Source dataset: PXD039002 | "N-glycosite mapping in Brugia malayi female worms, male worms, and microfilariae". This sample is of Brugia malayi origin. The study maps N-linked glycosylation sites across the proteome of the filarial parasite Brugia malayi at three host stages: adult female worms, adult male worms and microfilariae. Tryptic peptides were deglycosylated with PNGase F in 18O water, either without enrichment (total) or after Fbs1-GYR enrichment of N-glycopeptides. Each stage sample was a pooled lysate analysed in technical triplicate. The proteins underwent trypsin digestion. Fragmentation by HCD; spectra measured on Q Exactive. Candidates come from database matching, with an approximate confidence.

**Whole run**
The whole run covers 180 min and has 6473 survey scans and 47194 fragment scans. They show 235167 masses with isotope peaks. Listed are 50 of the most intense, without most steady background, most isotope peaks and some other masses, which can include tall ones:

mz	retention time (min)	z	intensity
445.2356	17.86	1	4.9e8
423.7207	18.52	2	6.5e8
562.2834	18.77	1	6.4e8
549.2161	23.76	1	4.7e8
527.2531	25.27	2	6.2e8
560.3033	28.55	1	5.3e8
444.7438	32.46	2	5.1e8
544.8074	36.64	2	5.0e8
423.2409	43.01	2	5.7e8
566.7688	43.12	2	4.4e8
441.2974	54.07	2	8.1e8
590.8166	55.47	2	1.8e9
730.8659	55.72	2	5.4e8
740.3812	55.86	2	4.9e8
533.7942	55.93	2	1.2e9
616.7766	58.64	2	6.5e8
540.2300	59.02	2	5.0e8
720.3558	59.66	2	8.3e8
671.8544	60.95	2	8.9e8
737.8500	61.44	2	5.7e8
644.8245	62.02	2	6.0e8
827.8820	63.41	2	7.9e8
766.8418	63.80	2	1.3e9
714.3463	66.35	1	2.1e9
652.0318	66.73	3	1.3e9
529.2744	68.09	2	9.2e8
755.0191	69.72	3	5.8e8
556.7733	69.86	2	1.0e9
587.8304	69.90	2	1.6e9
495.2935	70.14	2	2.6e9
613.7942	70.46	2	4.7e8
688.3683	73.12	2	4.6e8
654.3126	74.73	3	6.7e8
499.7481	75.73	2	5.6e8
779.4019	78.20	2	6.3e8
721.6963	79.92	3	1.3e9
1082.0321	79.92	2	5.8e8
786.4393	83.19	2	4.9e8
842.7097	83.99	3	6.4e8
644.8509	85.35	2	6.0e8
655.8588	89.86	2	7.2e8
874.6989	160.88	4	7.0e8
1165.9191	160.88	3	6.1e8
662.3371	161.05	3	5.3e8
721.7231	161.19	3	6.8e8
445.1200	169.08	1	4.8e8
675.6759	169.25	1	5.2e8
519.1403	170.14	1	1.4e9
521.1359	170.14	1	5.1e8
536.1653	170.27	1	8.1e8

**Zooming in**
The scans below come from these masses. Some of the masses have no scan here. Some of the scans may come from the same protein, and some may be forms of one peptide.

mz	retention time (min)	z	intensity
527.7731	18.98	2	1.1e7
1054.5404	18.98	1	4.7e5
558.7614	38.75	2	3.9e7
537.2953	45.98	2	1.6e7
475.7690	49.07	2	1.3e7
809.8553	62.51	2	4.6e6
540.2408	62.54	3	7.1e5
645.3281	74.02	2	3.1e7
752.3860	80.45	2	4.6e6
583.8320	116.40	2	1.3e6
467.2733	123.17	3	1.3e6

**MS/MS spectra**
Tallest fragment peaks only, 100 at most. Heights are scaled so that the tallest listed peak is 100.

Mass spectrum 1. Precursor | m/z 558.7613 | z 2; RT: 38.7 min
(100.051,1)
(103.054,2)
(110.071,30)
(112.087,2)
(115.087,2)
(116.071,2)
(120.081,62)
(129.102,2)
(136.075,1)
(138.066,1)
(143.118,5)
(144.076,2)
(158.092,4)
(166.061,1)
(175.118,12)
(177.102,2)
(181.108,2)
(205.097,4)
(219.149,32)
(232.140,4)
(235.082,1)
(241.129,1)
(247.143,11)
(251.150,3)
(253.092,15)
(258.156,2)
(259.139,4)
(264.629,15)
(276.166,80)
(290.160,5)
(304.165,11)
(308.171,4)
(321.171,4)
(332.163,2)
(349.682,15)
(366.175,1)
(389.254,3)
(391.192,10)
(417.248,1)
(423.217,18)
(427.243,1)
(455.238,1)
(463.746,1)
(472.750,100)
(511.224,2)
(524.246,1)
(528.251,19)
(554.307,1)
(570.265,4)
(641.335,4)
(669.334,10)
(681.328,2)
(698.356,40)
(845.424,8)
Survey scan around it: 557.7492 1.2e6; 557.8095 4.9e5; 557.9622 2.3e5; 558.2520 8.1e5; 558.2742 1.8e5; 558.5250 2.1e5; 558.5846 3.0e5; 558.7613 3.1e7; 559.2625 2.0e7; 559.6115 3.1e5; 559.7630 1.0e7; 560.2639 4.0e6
Putative peptide: unknown

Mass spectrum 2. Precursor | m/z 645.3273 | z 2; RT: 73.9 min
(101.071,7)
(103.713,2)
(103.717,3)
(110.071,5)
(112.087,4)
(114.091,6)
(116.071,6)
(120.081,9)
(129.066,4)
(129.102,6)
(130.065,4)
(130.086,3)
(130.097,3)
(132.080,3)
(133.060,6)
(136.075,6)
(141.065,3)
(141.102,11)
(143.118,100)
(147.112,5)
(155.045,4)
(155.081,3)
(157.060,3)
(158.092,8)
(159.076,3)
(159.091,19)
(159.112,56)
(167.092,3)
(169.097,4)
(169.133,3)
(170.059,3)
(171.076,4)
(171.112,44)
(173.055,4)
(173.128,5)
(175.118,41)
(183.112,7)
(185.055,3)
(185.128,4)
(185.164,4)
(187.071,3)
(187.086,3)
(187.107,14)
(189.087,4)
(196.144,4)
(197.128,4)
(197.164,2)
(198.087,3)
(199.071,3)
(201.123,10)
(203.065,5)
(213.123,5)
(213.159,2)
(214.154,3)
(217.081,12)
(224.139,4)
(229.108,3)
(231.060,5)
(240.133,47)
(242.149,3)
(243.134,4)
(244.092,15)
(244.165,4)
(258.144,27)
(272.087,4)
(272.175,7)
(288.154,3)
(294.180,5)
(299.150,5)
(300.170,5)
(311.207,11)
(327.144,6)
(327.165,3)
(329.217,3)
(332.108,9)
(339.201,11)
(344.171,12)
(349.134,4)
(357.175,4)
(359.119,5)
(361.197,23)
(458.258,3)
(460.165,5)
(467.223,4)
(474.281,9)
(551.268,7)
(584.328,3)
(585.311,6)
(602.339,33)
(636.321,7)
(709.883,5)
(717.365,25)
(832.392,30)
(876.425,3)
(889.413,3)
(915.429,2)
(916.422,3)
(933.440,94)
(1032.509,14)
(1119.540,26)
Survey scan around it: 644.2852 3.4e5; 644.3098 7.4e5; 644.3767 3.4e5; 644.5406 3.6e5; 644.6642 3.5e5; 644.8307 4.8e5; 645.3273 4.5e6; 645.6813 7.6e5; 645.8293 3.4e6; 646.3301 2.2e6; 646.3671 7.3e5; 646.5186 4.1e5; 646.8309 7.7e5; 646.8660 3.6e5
Putative peptide: GLSVTDDQLWR (secure)
Ion assignments: [(101.07, "imm. Q"), (112.09, "imm. R-NH3"), (143.12, "a2"), (158.09, "y1-NH3"), (159.09, "imm. W"), (159.11, "int SV-CO"), (169.10, "int SV-H2O"), (171.11, "b2"), (173.13, "int LS-CO"), (175.12, "y1"), (183.11, "int LS-H2O"), (187.11, "int SV"), (189.09, "int TD-CO"), (199.07, "int TD-H2O"), (201.12, "int LS"), (203.07, "int DD-CO"), (214.15, "int QL-CO"), (217.08, "int TD"), (231.06, "int DD"), (240.13, "b3-H2O"), (242.15, "int QL"), (244.09, "int DQ"), (258.14, "b3"), (272.18, "int LW-CO"), (288.15, "int SVT"), (300.17, "int LW"), (332.11, "int TDD"), (339.20, "b4-H2O"), (344.17, "y2-NH3"), (357.18, "int DQL"), (359.12, "int DDQ"), (361.20, "y2"), (458.26, "b5"), (460.17, "int TDDQ"), (467.22, "y7++"), (474.28, "y3"), (551.27, "y9-H2O++"), (584.33, "y4-H2O"), (585.31, "y4-NH3"), (602.34, "y4"), (636.32, "precursor-H2O++"), (717.37, "y5"), (832.39, "y6"), (915.43, "y7-H2O"), (933.44, "y7"), (1032.51, "y8"), (1119.54, "y9")]

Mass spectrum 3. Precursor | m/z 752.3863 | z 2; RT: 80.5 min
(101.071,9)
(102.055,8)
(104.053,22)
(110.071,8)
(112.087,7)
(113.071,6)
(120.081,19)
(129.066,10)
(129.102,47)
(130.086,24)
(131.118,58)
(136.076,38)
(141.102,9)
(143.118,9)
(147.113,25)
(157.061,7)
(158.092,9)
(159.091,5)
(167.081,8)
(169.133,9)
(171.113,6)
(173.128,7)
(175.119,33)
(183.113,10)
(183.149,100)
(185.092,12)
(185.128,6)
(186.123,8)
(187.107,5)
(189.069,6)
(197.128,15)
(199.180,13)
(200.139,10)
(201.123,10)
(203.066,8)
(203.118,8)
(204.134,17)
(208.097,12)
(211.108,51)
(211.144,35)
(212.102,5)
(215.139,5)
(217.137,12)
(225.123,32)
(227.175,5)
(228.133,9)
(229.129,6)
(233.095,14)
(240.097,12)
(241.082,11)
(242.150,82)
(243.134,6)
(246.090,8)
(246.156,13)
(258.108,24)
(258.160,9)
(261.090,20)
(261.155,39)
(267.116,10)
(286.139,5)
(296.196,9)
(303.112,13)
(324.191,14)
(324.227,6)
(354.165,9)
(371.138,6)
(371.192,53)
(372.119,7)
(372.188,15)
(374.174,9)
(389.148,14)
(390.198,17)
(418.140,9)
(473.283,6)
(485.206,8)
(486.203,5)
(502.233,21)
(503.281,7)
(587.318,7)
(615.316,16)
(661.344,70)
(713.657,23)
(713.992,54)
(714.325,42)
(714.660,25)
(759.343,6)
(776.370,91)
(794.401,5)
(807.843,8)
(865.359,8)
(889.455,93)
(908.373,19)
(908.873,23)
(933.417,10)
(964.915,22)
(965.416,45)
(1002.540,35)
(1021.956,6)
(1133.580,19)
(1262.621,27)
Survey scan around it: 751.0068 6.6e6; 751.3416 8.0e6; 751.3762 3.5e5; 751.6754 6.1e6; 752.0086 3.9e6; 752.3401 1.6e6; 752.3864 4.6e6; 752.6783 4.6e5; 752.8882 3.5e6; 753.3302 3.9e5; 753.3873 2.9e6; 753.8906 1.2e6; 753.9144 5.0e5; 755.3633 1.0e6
Putative peptide: LQEMIIN[Deamidated]GMNIAR (secure)
Ion assignments: [(101.07, "imm. Q"), (102.06, "imm. E"), (104.05, "imm. M"), (112.09, "imm. R-NH3"), (158.09, "y1-NH3"), (175.12, "y1"), (225.12, "b2-NH3"), (229.13, "y2-NH3"), (242.15, "b2"), (246.16, "y2"), (286.14, "int IN[Deamidated]G"), (303.11, "int GMN"), (354.17, "b3-NH3"), (371.14, "int QEM-H2O"), (371.19, "b3"), (374.17, "int EMI"), (389.15, "int QEM"), (418.14, "int N[Deamidated]GMN"), (473.28, "y4"), (485.21, "b4-NH3"), (502.23, "b4"), (587.32, "a5"), (615.32, "b5"), (661.34, "y6"), (759.34, "y7-NH3"), (776.37, "y7"), (889.46, "y8"), (1002.54, "y9"), (1133.58, "y10"), (1262.62, "y11")]

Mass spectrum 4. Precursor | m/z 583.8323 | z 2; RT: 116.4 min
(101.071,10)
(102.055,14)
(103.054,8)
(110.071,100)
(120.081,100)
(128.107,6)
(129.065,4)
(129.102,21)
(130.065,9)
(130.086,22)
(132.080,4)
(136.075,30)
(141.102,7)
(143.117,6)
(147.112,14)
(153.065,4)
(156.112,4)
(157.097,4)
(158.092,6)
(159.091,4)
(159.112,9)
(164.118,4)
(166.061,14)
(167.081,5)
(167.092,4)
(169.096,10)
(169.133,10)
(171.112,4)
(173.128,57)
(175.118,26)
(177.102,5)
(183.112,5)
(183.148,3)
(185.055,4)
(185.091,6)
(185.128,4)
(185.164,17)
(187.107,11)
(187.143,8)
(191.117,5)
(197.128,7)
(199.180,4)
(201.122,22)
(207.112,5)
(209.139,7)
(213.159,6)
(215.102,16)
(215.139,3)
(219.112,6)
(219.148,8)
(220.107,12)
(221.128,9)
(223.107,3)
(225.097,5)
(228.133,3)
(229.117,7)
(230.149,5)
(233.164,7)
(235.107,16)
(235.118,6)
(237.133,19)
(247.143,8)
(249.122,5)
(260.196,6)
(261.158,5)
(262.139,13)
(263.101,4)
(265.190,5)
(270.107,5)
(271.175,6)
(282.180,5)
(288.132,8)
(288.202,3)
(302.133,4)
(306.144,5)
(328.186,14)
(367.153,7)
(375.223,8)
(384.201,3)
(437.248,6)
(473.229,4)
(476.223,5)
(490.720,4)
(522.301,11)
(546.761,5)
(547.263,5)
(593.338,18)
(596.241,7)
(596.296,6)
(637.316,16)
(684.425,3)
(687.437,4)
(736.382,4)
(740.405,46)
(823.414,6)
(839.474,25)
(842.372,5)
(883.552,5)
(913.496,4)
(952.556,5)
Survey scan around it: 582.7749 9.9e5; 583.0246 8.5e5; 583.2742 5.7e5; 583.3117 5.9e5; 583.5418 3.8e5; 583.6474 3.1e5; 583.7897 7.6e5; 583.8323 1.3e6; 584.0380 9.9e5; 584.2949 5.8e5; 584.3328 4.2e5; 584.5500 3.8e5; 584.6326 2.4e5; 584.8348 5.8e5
Putative peptide: VDIVFASFIR (secure)
Ion assignments: [(120.08, "imm. F"), (158.09, "y1-NH3"), (175.12, "y1"), (187.11, "a2"), (215.10, "b2"), (271.18, "y2-NH3"), (288.13, "int FAS-H2O"), (288.20, "y2"), (306.14, "int FAS"), (328.19, "b3"), (522.30, "y4"), (593.34, "y5"), (740.41, "y6"), (839.47, "y7"), (952.56, "y8")]

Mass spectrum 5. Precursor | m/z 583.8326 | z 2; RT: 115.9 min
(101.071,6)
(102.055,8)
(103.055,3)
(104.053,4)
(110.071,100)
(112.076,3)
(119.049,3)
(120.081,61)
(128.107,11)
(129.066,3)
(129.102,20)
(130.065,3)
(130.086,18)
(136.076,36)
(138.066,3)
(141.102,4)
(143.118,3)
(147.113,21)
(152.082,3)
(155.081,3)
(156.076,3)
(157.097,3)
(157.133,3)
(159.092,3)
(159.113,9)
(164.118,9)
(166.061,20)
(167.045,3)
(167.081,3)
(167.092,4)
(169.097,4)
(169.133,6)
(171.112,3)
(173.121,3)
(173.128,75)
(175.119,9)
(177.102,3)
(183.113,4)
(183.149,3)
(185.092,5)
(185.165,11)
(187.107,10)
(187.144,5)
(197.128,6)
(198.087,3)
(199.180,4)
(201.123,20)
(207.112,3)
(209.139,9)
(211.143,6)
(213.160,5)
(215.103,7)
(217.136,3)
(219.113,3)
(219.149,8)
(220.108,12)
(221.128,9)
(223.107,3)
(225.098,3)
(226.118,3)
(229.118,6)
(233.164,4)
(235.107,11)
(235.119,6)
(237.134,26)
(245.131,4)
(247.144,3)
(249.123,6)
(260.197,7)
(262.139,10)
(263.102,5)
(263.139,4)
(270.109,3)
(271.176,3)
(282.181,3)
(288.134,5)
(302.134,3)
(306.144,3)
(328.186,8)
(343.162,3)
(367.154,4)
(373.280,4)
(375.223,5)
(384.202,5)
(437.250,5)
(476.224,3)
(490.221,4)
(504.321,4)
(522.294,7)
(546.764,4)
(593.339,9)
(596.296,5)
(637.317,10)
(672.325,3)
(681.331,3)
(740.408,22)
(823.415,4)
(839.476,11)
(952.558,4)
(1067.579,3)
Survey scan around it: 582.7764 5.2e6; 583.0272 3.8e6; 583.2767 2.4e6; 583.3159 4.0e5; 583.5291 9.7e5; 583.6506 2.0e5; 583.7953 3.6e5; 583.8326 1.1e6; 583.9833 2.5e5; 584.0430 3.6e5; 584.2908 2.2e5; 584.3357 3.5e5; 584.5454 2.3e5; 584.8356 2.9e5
The same precursor as scan 4. Recurring here: scan 4's b2, b3, y1, y5, y6, y7 and y8.
Putative peptide: VDIVFASFIR (secure)
Ion assignments: [(120.08, "imm. F"), (175.12, "y1"), (187.11, "a2"), (215.10, "b2"), (271.18, "y2-NH3"), (328.19, "b3"), (593.34, "y5"), (740.41, "y6"), (839.48, "y7"), (952.56, "y8"), (1067.58, "y9")]

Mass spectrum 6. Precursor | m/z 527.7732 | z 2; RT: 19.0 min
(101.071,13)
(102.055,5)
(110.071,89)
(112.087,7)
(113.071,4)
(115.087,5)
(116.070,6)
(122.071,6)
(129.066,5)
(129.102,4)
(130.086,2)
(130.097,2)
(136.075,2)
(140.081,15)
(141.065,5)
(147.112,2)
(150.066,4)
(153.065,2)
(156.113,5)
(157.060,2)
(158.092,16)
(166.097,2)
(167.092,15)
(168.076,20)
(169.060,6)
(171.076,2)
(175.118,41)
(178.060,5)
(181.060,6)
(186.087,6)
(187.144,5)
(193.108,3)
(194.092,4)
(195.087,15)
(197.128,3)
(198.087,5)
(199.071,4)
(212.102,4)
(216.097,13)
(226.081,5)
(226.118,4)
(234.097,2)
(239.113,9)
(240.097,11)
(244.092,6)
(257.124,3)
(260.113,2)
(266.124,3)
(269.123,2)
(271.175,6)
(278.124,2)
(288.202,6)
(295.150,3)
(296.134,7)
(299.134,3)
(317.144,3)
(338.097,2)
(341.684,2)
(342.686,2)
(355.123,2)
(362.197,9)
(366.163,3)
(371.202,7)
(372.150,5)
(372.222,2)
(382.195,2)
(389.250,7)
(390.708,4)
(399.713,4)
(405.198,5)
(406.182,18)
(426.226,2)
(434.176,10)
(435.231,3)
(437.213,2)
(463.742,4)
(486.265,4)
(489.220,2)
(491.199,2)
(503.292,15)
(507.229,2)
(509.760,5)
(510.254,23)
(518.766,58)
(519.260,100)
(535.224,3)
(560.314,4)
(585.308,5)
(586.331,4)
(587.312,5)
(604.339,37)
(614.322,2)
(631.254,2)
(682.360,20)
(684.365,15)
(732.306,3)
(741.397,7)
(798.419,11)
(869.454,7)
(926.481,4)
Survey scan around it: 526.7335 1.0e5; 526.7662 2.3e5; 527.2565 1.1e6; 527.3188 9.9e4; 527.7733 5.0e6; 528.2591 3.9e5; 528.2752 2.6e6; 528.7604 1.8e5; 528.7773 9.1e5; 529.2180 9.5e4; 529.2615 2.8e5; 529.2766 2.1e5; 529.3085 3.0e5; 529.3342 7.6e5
Putative peptide: QGAGHTNTLR (secure)
Ion assignments: [(101.07, "a1"), (110.07, "imm. H"), (112.09, "imm. R-NH3"), (129.07, "int GA"), (158.09, "a2"), (167.09, "int GH-CO"), (168.08, "b2-H2O"), (169.06, "b2-NH3"), (175.12, "y1"), (186.09, "b2"), (195.09, "int GH"), (198.09, "int TN-H2O"), (216.10, "int TN"), (239.11, "b3-H2O"), (240.10, "b3-NH3"), (257.12, "b3"), (266.12, "int AGH"), (271.18, "y2-NH3"), (288.20, "y2"), (296.13, "b4-H2O"), (299.13, "int TNT-H2O"), (317.14, "int TNT"), (362.20, "y6-H2O++"), (371.20, "y6++"), (372.22, "y3-NH3"), (389.25, "y3"), (390.71, "y7-H2O++"), (399.71, "y7++"), (426.23, "y8-H2O++"), (434.18, "b5-NH3"), (435.23, "y8++"), (463.74, "y9++"), (486.27, "y4-NH3"), (503.29, "y4"), (518.77, "precursor-H2O++"), (519.26, "precursor-NH3++"), (535.22, "b6-NH3"), (586.33, "y5-H2O"), (587.31, "y5-NH3"), (604.34, "y5"), (741.40, "y6"), (798.42, "y7"), (869.45, "y8"), (926.48, "y9")]

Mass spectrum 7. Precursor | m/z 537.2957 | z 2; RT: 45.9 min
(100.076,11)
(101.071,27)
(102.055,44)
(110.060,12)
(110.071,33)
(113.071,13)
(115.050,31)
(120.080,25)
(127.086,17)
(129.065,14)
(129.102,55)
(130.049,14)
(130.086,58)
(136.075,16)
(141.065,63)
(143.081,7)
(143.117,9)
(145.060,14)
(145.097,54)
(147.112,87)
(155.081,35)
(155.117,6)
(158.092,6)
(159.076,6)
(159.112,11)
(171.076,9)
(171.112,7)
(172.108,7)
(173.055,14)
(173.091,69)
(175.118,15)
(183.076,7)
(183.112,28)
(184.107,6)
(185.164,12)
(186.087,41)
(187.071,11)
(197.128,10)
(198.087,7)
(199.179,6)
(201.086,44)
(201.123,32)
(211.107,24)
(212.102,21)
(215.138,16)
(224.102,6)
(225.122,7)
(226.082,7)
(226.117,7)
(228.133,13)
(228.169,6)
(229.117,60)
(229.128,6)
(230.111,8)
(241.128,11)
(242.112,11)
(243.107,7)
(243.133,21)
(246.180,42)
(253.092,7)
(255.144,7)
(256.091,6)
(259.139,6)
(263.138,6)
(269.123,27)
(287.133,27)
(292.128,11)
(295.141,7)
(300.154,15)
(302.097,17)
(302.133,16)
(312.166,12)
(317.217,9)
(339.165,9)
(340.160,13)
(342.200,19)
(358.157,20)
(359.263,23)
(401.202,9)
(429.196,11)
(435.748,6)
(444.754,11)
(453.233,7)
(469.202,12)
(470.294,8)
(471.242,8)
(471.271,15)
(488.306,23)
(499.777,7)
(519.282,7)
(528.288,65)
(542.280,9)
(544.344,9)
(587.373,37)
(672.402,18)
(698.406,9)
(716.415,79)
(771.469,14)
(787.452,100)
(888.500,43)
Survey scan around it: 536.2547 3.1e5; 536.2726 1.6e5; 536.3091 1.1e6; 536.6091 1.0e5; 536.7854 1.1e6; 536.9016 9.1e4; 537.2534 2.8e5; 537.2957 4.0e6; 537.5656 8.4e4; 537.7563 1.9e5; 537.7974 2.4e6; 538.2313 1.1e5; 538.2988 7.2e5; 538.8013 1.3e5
Putative peptide: GGATAEVELVK (secure)
Ion assignments: [(102.06, "imm. E"), (115.05, "b2"), (129.10, "y1-H2O"), (130.09, "y1-NH3"), (147.11, "y1"), (158.09, "a3"), (186.09, "b3"), (212.10, "int GAT-H2O"), (228.17, "y2-H2O"), (230.11, "int GAT"), (246.18, "y2"), (259.14, "a4"), (269.12, "b4-H2O"), (287.13, "b4"), (300.15, "int AEV"), (302.13, "int TAE"), (340.16, "b5-H2O"), (342.20, "int VEL"), (358.16, "int EVE"), (359.26, "y3"), (401.20, "int TAEV"), (429.20, "int AEVE"), (435.75, "y8-H2O++"), (444.75, "y8++"), (469.20, "b6-H2O"), (470.29, "y4-H2O"), (471.24, "int EVEL"), (471.27, "y9-H2O++"), (488.31, "y4"), (499.78, "y10-H2O++"), (528.29, "precursor-H2O++"), (587.37, "y5"), (698.41, "y6-H2O"), (716.42, "y6"), (787.45, "y7"), (888.50, "y8")]

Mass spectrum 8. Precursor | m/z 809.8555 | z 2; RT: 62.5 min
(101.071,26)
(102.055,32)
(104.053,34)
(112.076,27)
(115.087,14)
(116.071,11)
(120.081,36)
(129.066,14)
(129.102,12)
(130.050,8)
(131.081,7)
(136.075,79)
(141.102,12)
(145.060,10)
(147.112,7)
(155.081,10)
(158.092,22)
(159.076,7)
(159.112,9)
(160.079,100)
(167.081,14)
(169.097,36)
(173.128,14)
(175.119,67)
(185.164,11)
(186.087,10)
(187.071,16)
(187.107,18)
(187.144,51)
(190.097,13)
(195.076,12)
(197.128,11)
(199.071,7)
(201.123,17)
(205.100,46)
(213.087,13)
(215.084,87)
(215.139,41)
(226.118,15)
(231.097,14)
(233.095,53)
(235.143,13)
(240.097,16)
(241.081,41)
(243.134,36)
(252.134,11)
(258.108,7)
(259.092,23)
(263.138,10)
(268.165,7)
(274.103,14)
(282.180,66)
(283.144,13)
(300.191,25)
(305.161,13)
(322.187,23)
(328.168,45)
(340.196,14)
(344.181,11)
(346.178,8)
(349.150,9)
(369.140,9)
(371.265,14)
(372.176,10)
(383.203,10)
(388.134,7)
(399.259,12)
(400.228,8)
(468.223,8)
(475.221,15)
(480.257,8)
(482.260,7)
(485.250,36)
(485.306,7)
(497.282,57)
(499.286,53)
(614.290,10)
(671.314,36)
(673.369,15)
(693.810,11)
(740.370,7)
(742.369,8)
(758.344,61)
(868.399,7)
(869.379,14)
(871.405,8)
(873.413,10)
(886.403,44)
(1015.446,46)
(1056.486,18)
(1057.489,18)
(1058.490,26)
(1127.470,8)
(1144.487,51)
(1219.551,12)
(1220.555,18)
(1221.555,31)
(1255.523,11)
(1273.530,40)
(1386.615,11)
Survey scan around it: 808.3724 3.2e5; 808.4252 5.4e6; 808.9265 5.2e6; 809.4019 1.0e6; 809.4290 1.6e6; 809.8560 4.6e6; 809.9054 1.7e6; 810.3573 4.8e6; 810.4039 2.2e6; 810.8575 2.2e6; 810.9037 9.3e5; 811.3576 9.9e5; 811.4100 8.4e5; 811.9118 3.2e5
Putative peptide: MTIEEEQSGEYFR (secure)
Ion assignments: [(101.07, "imm. Q"), (102.06, "imm. E"), (104.05, "imm. M"), (120.08, "imm. F"), (136.08, "imm. Y"), (145.06, "int SG"), (158.09, "y1-NH3"), (159.08, "int GE-CO"), (175.12, "y1"), (187.07, "int GE"), (187.14, "int TI-CO"), (197.13, "int TI-H2O"), (205.10, "a2"), (215.08, "b2-H2O"), (215.14, "int TI"), (231.10, "int EE-CO"), (233.10, "b2"), (240.10, "int EQ-H2O"), (241.08, "int EE-H2O"), (243.13, "int IE"), (258.11, "int EQ"), (259.09, "int EE"), (274.10, "int SGE"), (305.16, "y2-NH3"), (322.19, "y2"), (328.17, "b3-H2O"), (344.18, "int TIE"), (346.18, "b3"), (372.18, "int IEE"), (388.13, "int EEE"), (468.22, "y3-NH3"), (475.22, "b4"), (485.25, "y3"), (614.29, "y4"), (671.31, "y5"), (693.81, "y11++"), (758.34, "y6"), (868.40, "y7-H2O"), (869.38, "y7-NH3"), (886.40, "y7"), (1015.45, "y8"), (1127.47, "y9-NH3"), (1144.49, "y9"), (1255.52, "y10-H2O"), (1273.53, "y10"), (1386.62, "y11")]

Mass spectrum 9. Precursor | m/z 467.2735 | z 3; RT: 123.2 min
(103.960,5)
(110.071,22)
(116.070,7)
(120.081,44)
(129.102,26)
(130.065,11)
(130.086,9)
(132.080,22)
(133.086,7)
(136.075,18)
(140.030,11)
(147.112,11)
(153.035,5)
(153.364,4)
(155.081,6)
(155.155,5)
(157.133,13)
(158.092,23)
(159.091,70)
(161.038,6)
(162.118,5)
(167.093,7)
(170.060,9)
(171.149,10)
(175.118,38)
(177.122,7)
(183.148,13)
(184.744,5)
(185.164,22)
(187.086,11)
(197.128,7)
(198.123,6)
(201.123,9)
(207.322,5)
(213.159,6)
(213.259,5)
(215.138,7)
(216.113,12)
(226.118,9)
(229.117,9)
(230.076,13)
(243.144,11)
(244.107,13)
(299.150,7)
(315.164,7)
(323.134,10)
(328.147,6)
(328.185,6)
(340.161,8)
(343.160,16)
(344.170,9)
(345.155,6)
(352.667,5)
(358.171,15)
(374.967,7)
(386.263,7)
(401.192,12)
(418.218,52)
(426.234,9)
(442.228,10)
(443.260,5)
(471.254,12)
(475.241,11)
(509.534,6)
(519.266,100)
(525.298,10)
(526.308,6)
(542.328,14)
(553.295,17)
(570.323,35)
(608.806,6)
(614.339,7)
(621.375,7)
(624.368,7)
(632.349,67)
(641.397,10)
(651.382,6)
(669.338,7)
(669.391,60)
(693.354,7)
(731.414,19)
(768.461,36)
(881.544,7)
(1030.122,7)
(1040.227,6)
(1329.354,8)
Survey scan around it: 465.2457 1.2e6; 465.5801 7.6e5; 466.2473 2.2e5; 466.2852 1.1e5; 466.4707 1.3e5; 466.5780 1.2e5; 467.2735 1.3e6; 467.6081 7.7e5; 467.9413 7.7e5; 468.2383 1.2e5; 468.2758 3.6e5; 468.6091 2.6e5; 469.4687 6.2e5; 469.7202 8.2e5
Putative peptide: KNDLVVVITGWR (secure)
Ion assignments: [(158.09, "y1-NH3"), (159.09, "imm. W"), (175.12, "y1"), (185.16, "int LV-CO"), (197.13, "int IT-H2O"), (201.12, "int DL-CO"), (213.16, "int LV"), (215.14, "int IT"), (216.11, "int GW-CO"), (226.12, "b2-NH3"), (229.12, "int DL"), (230.08, "int ND"), (243.14, "b2"), (244.11, "int GW"), (328.19, "int DLV"), (340.16, "b3-H2O"), (343.16, "int NDL"), (344.17, "y2-NH3"), (345.16, "int TGW"), (358.17, "b3"), (401.19, "y3-NH3"), (418.22, "y3"), (442.23, "int NDLV"), (443.26, "a4"), (471.25, "b4"), (519.27, "y4"), (542.33, "a5"), (553.30, "b5-NH3"), (570.32, "b5"), (614.34, "y5-H2O"), (632.35, "y5"), (641.40, "a6"), (651.38, "b6-H2O"), (669.39, "b6"), (731.41, "y6"), (768.46, "b7"), (881.54, "b8")]

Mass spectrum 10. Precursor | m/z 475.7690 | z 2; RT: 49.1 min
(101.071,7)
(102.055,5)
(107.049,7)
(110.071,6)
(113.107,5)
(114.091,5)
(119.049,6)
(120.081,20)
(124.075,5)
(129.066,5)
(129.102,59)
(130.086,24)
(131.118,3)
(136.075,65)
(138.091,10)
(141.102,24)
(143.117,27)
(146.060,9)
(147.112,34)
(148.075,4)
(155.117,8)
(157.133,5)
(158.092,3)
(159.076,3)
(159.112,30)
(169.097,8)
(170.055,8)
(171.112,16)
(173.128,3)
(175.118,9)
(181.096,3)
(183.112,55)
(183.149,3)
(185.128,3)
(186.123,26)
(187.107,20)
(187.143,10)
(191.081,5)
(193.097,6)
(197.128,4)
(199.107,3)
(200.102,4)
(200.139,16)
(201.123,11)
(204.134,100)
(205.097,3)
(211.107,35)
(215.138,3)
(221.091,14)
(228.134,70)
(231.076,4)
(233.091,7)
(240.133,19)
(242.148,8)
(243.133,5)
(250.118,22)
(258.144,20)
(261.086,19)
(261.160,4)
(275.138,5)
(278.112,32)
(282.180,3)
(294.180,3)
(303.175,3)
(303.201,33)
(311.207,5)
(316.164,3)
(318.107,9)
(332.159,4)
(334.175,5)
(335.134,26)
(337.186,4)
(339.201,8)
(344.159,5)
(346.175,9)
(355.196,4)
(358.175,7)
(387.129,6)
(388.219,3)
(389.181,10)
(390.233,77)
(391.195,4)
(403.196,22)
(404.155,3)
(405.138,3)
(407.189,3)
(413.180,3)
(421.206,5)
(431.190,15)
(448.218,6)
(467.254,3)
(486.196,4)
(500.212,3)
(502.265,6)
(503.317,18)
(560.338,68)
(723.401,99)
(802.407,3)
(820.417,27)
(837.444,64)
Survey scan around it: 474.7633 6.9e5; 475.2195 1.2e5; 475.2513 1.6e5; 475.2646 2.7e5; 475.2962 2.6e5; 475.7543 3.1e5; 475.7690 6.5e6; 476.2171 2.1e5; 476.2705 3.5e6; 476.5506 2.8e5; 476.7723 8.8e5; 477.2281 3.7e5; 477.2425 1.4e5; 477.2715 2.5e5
Putative peptide: INYGISVGK (secure)
Ion assignments: [(129.10, "y1-H2O"), (130.09, "y1-NH3"), (136.08, "imm. Y"), (143.12, "int GI-CO"), (147.11, "y1"), (171.11, "int GI"), (173.13, "int IS-CO"), (183.11, "int IS-H2O"), (186.12, "y2-H2O"), (187.11, "y2-NH3"), (193.10, "int YG-CO"), (200.14, "a2"), (201.12, "int IS"), (204.13, "y2"), (211.11, "b2-NH3"), (221.09, "int YG"), (228.13, "b2"), (240.13, "int GIS-H2O"), (250.12, "int NY-CO"), (258.14, "int GIS"), (278.11, "int NY"), (303.20, "y3"), (334.18, "int YGI"), (335.13, "int NYG"), (390.23, "y4"), (391.20, "b3"), (421.21, "int YGIS"), (431.19, "b4-NH3"), (448.22, "b4"), (467.25, "precursor-NH3++"), (503.32, "y5"), (560.34, "y6"), (723.40, "y7"), (820.42, "y8-NH3"), (837.44, "y8")]

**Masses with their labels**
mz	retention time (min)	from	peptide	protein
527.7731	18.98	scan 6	QGAGHTNTLR	Bma-pyk-1
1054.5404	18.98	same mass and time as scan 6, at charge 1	QGAGHTNTLR	Bma-pyk-1
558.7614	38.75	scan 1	no label	-
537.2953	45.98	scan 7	GGATAEVELVK	Bma-pyk-1
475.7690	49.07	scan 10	INYGISVGK	Bma-pyk-1
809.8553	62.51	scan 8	MTIEEEQSGEYFR	Bma-pyk-1
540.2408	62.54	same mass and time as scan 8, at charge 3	MTIEEEQSGEYFR	Bma-pyk-1
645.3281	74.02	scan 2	GLSVTDDQLWR	Bma-pyk-1
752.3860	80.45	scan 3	LQEMIIN[Deamidated]GMNIAR	Bma-pyk-1
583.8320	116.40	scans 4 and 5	VDIVFASFIR	Bma-pyk-1
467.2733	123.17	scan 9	KNDLVVVITGWR	Bma-pyk-1

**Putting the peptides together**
- Scans 2, 3, 4, 5, 6, 7, 8, 9 and 10: 8 peptides of Pyruvate kinase (Bma-pyk-1, A0A0K0JAY7). These scans cover residues 18-28, 30-42, 90-102, 151-161, 262-271, 515-523 and 530-551 of its 556 residues.